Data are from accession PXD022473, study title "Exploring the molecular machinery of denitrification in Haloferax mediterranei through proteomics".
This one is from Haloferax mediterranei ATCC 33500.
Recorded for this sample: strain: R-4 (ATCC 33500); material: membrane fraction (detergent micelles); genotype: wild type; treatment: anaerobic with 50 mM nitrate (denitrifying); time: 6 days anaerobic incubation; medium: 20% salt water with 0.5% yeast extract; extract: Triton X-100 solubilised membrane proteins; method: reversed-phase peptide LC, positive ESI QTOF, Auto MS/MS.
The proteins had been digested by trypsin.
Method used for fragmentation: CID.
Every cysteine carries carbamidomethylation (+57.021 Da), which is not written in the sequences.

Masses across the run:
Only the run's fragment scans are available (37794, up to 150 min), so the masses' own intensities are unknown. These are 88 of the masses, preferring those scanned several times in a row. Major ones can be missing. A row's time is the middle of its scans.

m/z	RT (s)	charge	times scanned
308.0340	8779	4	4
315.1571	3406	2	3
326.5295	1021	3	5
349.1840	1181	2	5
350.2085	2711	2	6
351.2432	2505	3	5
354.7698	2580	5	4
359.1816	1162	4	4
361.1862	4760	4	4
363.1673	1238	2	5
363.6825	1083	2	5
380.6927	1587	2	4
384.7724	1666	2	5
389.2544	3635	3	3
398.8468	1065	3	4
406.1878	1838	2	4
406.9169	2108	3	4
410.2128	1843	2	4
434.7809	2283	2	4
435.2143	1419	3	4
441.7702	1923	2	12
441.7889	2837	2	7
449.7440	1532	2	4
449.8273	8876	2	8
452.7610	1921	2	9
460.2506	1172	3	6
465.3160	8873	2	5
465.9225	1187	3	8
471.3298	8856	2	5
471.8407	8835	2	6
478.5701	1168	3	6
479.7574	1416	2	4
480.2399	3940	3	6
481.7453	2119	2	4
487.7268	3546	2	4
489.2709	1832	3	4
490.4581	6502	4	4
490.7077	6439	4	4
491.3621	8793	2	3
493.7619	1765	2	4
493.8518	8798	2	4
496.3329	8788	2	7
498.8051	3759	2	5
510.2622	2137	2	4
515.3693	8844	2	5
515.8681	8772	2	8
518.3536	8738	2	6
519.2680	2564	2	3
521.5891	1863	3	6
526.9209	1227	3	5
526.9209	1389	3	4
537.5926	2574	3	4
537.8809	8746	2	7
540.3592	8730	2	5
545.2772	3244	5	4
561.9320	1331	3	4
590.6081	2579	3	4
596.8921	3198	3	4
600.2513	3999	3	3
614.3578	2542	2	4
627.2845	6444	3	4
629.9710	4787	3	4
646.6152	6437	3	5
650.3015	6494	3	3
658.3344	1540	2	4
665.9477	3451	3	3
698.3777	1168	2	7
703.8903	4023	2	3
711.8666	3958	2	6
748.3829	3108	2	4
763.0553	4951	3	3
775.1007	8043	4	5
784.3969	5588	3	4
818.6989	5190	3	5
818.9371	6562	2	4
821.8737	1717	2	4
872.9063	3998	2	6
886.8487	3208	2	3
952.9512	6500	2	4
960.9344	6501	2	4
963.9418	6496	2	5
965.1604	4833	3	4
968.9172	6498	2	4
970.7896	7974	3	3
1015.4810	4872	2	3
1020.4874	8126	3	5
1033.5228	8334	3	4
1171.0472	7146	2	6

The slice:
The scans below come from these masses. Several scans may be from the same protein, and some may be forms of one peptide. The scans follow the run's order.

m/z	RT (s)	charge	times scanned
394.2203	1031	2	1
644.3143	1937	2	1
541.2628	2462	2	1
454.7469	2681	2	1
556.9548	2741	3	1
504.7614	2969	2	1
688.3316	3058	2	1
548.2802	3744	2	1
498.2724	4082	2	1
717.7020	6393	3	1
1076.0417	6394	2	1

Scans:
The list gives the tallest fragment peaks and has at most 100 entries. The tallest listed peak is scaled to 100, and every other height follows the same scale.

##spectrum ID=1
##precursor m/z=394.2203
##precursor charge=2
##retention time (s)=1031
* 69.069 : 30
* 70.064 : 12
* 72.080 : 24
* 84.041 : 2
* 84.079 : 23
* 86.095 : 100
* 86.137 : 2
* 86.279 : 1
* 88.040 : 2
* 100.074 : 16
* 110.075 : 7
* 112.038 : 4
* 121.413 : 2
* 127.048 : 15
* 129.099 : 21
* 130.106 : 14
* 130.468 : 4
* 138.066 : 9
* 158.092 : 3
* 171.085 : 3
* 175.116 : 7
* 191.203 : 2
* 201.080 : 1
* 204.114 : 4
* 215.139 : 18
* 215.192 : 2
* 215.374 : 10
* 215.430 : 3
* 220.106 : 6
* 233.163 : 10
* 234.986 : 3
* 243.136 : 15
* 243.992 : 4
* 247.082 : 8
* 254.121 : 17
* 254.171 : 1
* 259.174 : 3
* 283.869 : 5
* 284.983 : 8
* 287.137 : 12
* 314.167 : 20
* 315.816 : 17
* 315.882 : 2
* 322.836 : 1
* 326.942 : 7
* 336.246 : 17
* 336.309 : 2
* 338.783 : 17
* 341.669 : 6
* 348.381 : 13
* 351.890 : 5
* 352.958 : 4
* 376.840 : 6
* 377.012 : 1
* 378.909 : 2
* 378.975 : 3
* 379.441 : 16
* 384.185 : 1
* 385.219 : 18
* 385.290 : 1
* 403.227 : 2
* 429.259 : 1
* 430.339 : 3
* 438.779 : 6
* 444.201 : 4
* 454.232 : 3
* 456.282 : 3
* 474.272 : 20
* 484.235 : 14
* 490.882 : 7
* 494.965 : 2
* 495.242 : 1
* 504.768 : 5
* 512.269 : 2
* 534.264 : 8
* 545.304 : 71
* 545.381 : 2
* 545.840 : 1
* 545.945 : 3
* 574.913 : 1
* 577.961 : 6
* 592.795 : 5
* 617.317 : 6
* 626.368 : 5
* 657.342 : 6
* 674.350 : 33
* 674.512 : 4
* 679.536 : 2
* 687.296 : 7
Possible peptides:
1. IEAAVER, 0.90
Protein: Propionyl-CoA carboxylase, biotin carboxylase and biotin-carboxyl carrier subunit (pccA, I3R7G3)
Fragment ions: 175.12 = y1; 403.23 = y3; 474.27 = y4; 545.30 = y5; 674.35 = y6; 243.14 = b2; 314.17 = b3; 158.09 = y1-NH3; 287.14 = y2-NH3; 215.14 = a2; 385.22 = prec-H2O^2; 72.08 = immonium V; 86.10 = immonium L/I

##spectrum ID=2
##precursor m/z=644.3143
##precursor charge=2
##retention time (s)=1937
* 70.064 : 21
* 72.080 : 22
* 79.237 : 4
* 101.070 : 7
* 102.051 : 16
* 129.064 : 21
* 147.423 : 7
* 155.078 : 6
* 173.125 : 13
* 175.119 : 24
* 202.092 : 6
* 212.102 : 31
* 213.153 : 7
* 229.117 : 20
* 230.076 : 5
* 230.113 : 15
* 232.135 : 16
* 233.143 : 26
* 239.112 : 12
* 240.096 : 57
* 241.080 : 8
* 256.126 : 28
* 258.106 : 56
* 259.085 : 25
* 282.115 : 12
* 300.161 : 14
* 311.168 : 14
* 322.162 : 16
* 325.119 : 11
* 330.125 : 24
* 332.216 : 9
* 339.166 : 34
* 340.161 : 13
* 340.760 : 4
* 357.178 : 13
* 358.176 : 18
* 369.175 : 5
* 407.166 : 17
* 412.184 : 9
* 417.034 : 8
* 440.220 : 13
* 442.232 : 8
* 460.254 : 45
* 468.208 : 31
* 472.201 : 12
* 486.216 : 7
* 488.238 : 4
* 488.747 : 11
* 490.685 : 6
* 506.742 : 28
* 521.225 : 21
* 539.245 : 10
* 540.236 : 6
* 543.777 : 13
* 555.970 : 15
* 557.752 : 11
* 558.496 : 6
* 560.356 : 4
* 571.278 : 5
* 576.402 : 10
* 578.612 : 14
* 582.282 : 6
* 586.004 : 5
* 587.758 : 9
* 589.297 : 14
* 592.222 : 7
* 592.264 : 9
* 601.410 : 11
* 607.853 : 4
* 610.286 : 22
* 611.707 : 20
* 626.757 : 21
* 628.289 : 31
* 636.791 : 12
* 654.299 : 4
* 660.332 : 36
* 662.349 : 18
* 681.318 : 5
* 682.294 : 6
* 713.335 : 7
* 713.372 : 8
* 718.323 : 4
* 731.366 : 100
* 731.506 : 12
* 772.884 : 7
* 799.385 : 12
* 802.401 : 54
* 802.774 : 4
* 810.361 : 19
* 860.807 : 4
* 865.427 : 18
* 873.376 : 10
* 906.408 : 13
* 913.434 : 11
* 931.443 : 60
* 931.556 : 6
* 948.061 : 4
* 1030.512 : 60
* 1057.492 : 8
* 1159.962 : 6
Possible peptides:
1. EQVEAAAEEVGR, 0.99
Protein: Aminopeptidase (ampS, I3R1R8)
Fragment ions: 175.12 = y1; 460.25 = y4; 589.30 = y5; 660.33 = y6; 731.37 = y7; 802.40 = y8; 931.44 = y9; 1030.51 = y10; 258.11 = b2; 357.18 = b3; 486.22 = b4; 628.29 = b6; 571.28 = y5-H2O; 913.43 = y9-H2O; 240.10 = b2-H2O; 241.08 = b2-NH3; 339.17 = b3-H2O; 468.21 = b4-H2O; 539.25 = b5-H2O; 540.24 = b5-NH3; 610.29 = b6-H2O; 681.32 = b7-H2O; 682.29 = b7-NH3; 810.36 = b8-H2O; 230.11 = a2; 229.12 = internal VE; 72.08 = immonium V; 101.07 = immonium Q

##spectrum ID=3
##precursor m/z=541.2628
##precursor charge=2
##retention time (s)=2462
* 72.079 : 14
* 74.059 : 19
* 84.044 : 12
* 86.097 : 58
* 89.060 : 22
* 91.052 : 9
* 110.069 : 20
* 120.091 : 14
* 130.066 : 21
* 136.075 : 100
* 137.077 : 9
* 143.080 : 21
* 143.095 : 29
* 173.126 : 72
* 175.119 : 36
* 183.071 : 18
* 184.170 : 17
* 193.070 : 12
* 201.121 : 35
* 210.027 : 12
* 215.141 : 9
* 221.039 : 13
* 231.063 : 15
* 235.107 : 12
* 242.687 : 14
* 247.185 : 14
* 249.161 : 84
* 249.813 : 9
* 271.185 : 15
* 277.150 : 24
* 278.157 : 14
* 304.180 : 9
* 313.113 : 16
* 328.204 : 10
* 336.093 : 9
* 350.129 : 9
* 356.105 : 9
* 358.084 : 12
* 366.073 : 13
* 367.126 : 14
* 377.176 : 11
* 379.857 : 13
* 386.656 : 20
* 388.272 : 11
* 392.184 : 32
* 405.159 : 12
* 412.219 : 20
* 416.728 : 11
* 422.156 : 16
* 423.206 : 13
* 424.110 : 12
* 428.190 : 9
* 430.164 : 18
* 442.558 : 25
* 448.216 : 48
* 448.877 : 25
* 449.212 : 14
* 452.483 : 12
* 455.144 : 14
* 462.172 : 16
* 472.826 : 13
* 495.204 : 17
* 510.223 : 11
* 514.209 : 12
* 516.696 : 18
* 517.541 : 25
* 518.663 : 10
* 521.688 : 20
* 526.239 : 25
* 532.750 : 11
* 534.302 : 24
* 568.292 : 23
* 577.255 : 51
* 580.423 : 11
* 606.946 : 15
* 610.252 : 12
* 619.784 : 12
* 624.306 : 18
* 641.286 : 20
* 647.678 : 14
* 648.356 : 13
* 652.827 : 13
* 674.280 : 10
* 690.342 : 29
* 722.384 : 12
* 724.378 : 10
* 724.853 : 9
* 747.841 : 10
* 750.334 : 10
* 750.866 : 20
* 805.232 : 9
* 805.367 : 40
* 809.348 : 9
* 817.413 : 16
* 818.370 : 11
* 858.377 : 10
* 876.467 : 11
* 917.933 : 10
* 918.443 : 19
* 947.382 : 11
Possible peptides:
1. YLDLEASDR, 0.99
Protein: DUF1684 domain-containing protein (HFX_1041, I3R3E7)
Fragment ions: 175.12 = y1; 377.18 = y3; 448.22 = y4; 577.26 = y5; 690.34 = y6; 805.37 = y7; 918.44 = y8; 277.15 = b2; 392.18 = b3; 249.16 = a2; 532.75 = prec-NH3^2; 84.04 = immonium E-H2O; 86.10 = immonium L/I; 136.08 = immonium Y; 137.08 = immonium Y 13C

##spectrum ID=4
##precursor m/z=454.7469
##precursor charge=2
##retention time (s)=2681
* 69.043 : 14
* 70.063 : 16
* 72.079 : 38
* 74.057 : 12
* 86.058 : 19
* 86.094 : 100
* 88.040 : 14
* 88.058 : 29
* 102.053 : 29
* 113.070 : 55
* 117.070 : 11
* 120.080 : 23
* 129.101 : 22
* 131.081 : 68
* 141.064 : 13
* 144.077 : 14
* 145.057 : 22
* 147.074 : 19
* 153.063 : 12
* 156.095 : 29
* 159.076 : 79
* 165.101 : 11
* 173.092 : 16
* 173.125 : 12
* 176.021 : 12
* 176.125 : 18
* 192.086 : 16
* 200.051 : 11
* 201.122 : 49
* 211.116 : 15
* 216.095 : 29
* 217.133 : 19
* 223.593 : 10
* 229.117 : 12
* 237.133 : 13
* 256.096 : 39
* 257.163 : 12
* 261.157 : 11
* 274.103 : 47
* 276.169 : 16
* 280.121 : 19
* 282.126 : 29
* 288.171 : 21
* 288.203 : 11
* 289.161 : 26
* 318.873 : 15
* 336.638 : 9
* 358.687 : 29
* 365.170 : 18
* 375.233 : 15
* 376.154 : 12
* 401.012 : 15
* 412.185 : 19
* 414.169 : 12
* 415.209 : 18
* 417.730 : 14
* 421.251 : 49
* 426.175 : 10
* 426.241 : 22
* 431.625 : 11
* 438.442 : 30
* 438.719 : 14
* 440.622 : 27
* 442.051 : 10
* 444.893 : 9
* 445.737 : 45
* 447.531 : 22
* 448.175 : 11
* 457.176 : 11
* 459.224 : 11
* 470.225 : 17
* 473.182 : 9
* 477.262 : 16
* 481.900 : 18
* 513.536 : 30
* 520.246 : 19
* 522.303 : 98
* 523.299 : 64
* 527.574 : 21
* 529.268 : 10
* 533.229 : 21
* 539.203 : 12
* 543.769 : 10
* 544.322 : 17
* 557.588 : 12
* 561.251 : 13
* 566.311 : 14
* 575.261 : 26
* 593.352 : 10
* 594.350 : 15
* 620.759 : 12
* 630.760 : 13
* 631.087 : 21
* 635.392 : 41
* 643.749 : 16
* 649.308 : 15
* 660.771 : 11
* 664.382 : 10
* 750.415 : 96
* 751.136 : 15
Possible peptides:
1. GTDITFVR, 0.98
Protein: Aminopeptidase (ampS, I3R1R8)
Fragment ions: 421.25 = y3; 522.30 = y4; 635.39 = y5; 750.42 = y6; 426.24 = y7^2; 159.08 = b2; 274.10 = b3; 257.16 = y2-NH3; 141.06 = b2-H2O; 256.10 = b3-H2O; 470.23 = b5-H2O; 131.08 = a2; 445.74 = prec-H2O^2; 72.08 = immonium V; 86.09 = immonium L/I; 88.04 = immonium D; 120.08 = immonium F

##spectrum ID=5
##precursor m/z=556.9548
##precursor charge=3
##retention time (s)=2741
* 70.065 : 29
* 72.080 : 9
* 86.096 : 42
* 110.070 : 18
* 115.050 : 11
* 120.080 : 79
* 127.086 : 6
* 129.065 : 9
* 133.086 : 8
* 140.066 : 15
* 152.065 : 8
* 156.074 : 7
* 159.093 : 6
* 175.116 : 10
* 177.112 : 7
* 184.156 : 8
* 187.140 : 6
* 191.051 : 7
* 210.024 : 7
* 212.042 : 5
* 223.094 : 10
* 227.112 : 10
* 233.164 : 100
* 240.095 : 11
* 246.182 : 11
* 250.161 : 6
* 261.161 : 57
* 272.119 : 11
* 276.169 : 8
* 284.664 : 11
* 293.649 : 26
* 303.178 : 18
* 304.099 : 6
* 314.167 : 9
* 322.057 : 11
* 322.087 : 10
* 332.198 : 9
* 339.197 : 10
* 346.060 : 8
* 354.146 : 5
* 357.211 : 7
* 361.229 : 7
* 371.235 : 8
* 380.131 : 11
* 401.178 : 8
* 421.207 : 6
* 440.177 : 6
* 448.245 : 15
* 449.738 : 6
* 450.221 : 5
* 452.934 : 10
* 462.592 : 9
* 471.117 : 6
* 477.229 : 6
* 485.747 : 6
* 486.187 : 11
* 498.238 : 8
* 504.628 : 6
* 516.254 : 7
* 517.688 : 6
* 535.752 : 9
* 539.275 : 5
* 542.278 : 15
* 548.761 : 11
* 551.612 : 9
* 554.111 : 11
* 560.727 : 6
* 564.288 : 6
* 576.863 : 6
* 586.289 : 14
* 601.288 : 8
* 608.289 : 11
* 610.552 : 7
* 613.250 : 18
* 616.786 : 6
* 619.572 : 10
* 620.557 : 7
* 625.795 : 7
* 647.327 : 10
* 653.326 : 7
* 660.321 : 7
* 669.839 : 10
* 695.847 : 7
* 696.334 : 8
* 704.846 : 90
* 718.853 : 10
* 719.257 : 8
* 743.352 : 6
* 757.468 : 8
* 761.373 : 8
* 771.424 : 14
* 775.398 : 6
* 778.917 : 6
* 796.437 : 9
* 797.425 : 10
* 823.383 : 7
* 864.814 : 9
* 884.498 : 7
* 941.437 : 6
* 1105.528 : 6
Possible peptides:
1. FLATDTHSPIPADQR, 0.99
Protein: DUF1684 domain-containing protein (HFX_1041, I3R3E7)
Fragment ions: 175.12 = y1; 303.18 = y2; 586.29 = y5; 293.65 = y5^2; 796.44 = y7; 704.85 = y13^2; 761.37 = y14^2; 261.16 = b2; 332.20 = b3; 542.28 = b10^2; 401.18 = y3-NH3; 660.32 = y12-H2O^2; 695.85 = y13-H2O^2; 696.33 = y13-NH3^2; 233.16 = a2; 70.07 = immonium P; 86.10 = immonium L/I; 110.07 = immonium H; 120.08 = immonium F

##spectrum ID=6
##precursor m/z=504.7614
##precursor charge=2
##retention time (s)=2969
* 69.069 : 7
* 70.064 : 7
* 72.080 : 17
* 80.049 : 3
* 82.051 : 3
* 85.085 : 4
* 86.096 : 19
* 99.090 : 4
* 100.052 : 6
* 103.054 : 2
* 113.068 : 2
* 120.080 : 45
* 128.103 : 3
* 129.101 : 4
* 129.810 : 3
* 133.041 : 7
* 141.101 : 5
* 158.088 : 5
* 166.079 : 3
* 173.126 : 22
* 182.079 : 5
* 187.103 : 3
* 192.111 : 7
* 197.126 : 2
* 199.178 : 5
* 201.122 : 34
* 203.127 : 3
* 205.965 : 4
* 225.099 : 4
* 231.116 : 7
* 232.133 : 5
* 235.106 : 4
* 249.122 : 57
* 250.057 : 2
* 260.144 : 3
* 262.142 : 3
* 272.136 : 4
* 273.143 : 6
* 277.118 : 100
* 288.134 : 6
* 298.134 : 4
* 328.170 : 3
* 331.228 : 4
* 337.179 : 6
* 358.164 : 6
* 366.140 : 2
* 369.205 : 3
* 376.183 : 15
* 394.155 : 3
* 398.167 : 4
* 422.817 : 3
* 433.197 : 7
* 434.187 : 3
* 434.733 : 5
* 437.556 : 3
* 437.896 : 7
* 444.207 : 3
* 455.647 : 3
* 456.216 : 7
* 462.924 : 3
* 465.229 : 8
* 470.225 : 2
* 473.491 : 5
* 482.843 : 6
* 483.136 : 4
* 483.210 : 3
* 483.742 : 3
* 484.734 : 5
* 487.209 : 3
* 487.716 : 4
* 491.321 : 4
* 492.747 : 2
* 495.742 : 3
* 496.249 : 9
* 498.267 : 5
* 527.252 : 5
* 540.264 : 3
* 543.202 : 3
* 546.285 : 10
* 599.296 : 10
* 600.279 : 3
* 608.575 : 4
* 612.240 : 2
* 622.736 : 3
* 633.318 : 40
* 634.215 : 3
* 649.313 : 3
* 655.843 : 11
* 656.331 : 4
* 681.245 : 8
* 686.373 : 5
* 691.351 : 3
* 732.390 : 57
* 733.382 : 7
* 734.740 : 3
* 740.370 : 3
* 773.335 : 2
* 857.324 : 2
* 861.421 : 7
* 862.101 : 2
Possible peptides:
1. FEVSLEER, 0.90
Protein: Propionyl-CoA carboxylase, biotin carboxylase and biotin-carboxyl carrier subunit (pccA, I3R7G3)
Fragment ions: 433.20 = y3; 546.29 = y4; 633.32 = y5; 732.39 = y6; 861.42 = y7; 277.12 = b2; 376.18 = b3; 249.12 = a2; 495.74 = prec-H2O^2; 496.25 = prec-NH3^2; 173.13 = internal SL-CO; 201.12 = internal SL; 72.08 = immonium V; 86.10 = immonium L/I; 120.08 = immonium F

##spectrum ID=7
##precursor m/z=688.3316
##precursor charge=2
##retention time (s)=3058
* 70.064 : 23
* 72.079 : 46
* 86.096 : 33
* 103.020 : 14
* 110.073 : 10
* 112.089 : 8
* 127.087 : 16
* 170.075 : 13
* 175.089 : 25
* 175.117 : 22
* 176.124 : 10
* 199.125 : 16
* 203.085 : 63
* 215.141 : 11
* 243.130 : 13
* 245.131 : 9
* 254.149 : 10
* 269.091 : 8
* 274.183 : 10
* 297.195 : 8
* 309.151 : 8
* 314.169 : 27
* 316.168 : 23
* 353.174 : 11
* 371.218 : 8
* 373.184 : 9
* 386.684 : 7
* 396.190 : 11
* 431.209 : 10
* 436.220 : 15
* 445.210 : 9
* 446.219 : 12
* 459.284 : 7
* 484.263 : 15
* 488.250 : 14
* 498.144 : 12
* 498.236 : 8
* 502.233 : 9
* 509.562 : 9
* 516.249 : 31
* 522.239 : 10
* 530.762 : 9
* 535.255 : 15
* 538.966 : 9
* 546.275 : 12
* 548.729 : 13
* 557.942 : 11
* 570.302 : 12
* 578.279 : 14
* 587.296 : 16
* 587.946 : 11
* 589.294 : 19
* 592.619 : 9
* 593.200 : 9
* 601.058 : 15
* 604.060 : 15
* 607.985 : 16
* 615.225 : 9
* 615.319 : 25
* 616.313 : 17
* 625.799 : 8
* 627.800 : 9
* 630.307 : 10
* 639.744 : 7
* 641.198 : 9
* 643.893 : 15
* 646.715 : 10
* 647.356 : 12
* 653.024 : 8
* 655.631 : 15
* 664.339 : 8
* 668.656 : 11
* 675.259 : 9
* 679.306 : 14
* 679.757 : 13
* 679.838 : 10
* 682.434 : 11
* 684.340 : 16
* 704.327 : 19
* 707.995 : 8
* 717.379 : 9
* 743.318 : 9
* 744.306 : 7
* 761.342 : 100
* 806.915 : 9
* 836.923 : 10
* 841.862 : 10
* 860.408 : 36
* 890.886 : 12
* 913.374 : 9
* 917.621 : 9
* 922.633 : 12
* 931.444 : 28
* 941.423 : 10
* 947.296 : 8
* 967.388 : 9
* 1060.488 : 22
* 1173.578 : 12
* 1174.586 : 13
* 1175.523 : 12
Possible peptides:
1. AMLEAVGDADEVR, 0.99
Protein: Aminopeptidase (ampS, I3R1R8)
Fragment ions: 175.12 = y1; 274.18 = y2; 589.29 = y5; 704.33 = y6; 761.34 = y7; 860.41 = y8; 931.44 = y9; 1060.49 = y10; 1173.58 = y11; 587.30 = y11^2; 203.09 = b2; 316.17 = b3; 445.21 = b4; 516.25 = b5; 615.32 = b6; 743.32 = y7-H2O; 744.31 = y7-NH3; 522.24 = y10-NH3^2; 578.28 = y11-H2O^2; 498.24 = b5-H2O; 175.09 = a2; 488.25 = a5; 245.13 = internal ML; 314.17 = internal LEA; 72.08 = immonium V; 86.10 = immonium L/I; 1174.59 = y11 13C

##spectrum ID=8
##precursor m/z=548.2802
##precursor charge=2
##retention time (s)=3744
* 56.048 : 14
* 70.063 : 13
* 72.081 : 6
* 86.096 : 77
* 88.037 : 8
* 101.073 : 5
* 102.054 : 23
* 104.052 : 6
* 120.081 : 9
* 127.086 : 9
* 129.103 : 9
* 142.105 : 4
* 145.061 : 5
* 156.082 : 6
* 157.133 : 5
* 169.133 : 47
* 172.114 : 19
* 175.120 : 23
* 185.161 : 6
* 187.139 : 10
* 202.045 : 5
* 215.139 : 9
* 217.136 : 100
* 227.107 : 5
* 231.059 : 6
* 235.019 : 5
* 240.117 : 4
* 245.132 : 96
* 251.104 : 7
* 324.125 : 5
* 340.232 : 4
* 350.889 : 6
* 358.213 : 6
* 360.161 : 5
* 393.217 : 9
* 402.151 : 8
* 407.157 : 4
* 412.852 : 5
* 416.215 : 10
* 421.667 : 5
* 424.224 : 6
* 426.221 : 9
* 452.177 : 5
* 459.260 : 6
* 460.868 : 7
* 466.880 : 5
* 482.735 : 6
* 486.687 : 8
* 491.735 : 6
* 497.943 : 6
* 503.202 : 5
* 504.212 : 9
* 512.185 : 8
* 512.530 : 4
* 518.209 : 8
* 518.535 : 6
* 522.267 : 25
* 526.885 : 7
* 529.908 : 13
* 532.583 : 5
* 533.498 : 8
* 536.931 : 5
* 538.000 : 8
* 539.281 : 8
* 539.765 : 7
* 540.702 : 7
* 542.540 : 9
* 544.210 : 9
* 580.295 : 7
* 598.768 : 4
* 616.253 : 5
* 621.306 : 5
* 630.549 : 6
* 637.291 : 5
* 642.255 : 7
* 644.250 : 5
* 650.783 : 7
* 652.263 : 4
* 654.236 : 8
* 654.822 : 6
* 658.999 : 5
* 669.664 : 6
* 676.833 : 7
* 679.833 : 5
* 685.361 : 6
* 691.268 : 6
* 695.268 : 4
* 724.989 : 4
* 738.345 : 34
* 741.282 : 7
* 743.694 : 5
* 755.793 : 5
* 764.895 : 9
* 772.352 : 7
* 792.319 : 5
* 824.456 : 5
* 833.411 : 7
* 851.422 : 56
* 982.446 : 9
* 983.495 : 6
Possible peptides:
1. LMLTDEAFR, 0.99
Protein: Propionyl-CoA carboxylase, biotin carboxylase and biotin-carboxyl carrier subunit (pccA, I3R7G3)
Fragment ions: 175.12 = y1; 393.22 = y3; 522.27 = y4; 637.29 = y5; 738.35 = y6; 851.42 = y7; 426.22 = y7^2; 491.74 = y8^2; 245.13 = b2; 358.21 = b3; 459.26 = b4; 833.41 = y7-H2O; 482.74 = y8-H2O^2; 217.14 = a2; 539.28 = prec-H2O^2; 539.77 = prec-NH3^2; 215.14 = internal LT; 86.10 = immonium L/I; 102.05 = immonium E; 104.05 = immonium M; 120.08 = immonium F

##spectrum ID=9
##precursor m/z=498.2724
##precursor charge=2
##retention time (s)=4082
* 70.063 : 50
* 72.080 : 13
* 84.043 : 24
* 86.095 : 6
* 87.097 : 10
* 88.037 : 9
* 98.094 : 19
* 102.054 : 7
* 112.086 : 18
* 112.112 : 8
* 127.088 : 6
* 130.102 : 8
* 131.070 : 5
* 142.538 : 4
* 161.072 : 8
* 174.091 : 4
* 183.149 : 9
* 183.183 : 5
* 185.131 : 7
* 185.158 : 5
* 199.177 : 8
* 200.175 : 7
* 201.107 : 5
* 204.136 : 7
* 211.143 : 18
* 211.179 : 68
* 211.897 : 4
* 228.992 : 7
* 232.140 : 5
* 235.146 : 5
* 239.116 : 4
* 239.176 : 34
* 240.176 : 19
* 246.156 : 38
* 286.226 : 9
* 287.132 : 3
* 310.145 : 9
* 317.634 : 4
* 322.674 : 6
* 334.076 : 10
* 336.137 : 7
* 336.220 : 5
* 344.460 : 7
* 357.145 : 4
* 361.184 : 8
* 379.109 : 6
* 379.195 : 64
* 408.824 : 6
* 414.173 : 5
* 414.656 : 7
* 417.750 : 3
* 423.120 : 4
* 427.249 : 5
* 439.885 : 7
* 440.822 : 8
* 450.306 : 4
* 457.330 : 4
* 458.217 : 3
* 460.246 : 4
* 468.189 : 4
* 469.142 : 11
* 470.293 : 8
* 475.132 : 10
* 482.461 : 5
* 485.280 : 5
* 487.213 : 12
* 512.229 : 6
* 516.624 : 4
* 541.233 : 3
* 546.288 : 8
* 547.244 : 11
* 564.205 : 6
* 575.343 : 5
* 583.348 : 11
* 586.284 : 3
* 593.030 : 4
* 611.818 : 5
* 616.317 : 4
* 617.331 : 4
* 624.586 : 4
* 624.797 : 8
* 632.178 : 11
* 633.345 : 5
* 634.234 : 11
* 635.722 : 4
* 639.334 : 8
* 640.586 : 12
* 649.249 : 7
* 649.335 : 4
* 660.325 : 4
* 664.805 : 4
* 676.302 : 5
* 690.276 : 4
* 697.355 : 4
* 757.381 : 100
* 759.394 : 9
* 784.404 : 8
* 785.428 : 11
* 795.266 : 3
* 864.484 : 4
Possible peptides: no reliable match

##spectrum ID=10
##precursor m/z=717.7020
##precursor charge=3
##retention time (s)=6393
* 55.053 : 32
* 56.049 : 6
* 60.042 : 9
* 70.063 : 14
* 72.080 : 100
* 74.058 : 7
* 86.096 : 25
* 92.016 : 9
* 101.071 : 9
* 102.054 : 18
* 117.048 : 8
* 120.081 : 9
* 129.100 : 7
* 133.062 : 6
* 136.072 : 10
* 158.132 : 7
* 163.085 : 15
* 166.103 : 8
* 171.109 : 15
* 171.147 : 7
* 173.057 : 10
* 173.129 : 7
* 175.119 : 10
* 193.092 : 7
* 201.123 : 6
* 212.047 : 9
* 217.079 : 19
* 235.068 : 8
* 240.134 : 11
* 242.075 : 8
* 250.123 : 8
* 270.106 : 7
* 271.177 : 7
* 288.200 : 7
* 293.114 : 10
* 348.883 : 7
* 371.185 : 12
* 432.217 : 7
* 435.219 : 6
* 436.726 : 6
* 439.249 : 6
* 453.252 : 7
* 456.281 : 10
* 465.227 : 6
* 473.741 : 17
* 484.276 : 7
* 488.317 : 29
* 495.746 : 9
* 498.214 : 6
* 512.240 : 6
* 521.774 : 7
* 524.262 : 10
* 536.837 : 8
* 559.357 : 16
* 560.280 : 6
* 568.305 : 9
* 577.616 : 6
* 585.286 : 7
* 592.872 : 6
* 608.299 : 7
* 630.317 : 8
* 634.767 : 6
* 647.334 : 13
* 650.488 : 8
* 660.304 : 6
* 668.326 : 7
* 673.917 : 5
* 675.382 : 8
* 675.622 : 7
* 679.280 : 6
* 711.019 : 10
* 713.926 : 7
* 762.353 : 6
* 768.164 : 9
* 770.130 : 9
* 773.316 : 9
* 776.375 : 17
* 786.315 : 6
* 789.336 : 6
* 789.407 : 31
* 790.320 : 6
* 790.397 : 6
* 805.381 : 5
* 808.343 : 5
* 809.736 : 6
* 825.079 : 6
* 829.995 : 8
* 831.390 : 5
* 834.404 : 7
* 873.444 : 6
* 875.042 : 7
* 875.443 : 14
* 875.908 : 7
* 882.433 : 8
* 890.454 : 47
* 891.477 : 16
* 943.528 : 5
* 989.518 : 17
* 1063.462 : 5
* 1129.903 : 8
Possible peptides:
1. IGEALYEVASEVTDDASIIR, 0.99
Protein: Aminopeptidase (ampS, I3R1R8)
Fragment ions: 175.12 = y1; 288.20 = y2; 488.32 = y4; 559.36 = y5; 789.41 = y7; 890.45 = y8; 989.52 = y9; 834.40 = y15^2; 171.11 = b2; 371.19 = b4; 484.28 = b5; 647.33 = b6; 776.38 = b7; 875.44 = b8; 271.18 = y2-NH3; 436.73 = y8-H2O^2; 630.32 = y12-NH3^2; 882.43 = y16-NH3^2; 456.28 = a5; 72.08 = immonium V; 74.06 = immonium T; 86.10 = immonium L/I; 102.05 = immonium E; 136.07 = immonium Y

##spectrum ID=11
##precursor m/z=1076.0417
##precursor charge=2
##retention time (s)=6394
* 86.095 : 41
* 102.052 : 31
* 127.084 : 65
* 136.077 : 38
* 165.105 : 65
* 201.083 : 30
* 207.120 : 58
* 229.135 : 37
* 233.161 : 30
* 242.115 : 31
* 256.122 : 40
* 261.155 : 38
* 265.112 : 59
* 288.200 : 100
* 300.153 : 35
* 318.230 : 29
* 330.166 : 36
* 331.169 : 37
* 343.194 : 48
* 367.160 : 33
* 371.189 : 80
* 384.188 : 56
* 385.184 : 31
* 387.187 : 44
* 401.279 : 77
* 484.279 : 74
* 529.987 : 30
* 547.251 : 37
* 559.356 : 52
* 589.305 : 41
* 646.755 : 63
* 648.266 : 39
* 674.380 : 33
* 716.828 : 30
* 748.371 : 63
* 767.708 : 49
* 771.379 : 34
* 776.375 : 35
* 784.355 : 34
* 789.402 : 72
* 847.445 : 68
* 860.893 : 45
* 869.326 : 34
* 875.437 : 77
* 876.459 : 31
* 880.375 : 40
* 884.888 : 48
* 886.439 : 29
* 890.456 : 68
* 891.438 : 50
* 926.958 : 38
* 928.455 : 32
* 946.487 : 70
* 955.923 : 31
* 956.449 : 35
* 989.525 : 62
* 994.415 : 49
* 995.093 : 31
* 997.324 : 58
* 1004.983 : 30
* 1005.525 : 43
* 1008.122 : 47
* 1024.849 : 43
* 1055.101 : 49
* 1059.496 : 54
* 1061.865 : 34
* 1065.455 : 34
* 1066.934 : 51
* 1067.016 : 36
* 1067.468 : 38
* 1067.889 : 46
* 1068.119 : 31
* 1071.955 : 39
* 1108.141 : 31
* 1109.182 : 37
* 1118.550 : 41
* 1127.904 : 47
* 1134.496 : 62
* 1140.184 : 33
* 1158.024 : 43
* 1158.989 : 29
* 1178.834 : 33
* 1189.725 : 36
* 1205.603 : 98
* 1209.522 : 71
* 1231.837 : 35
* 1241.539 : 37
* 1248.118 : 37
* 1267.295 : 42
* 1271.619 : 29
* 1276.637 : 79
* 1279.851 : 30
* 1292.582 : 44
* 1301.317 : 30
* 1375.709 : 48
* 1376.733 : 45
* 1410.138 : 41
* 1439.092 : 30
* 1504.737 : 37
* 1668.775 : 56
Same neutral mass as scan 10, at another charge and at about the same time. The peaks in common include scan 10's b5, b7, b8, y2, y5, y7, y8 and y9.
Possible peptides:
1. IGEALYEVASEVTDDASIIR, 0.99
Protein: Aminopeptidase (ampS, I3R1R8)
Fragment ions: 288.20 = y2; 559.36 = y5; 674.38 = y6; 789.40 = y7; 890.46 = y8; 989.53 = y9; 1118.55 = y10; 1205.60 = y11; 1276.64 = y12; 1375.71 = y13; 1504.74 = y14; 300.15 = b3; 371.19 = b4; 484.28 = b5; 776.38 = b7; 875.44 = b8; 946.49 = b9; 343.19 = a4; 330.17 = internal EVT; 387.19 = internal EVAS; 86.10 = immonium L/I; 136.08 = immonium Y

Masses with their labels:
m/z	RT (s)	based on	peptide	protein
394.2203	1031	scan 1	IEAAVER	pccA
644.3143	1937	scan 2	EQVEAAAEEVGR	ampS
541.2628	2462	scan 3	YLDLEASDR	DUF1684 domain-containing protein (I3R3E7)
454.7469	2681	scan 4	GTDITFVR	ampS
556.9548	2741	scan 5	FLATDTHSPIPADQR	DUF1684 domain-containing protein (I3R3E7)
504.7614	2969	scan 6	FEVSLEER	pccA
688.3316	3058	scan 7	AMLEAVGDADEVR	ampS
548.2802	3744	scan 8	LMLTDEAFR	pccA
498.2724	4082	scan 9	unknown	-
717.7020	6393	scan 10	IGEALYEVASEVTDDASIIR	ampS
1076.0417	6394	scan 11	IGEALYEVASEVTDDASIIR	ampS

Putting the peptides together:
- Scans 1, 6 and 8: 3 peptides of Propionyl-CoA carboxylase, biotin carboxylase and biotin-carboxyl carrier subunit (pccA, I3R7G3). These scans cover residues 423-431, 449-455 and 484-491 of its 601 residues.
- Scans 2, 4, 7, 10 and 11: 4 peptides of Aminopeptidase (ampS, I3R1R8). These scans cover residues 39-58, 135-147, 153-160 and 234-245 of its 319 residues.
- Scans 3 and 5: 2 peptides of DUF1684 domain-containing protein (HFX_1041, I3R3E7). These scans cover residues 21-35 and 125-133 of its 198 residues.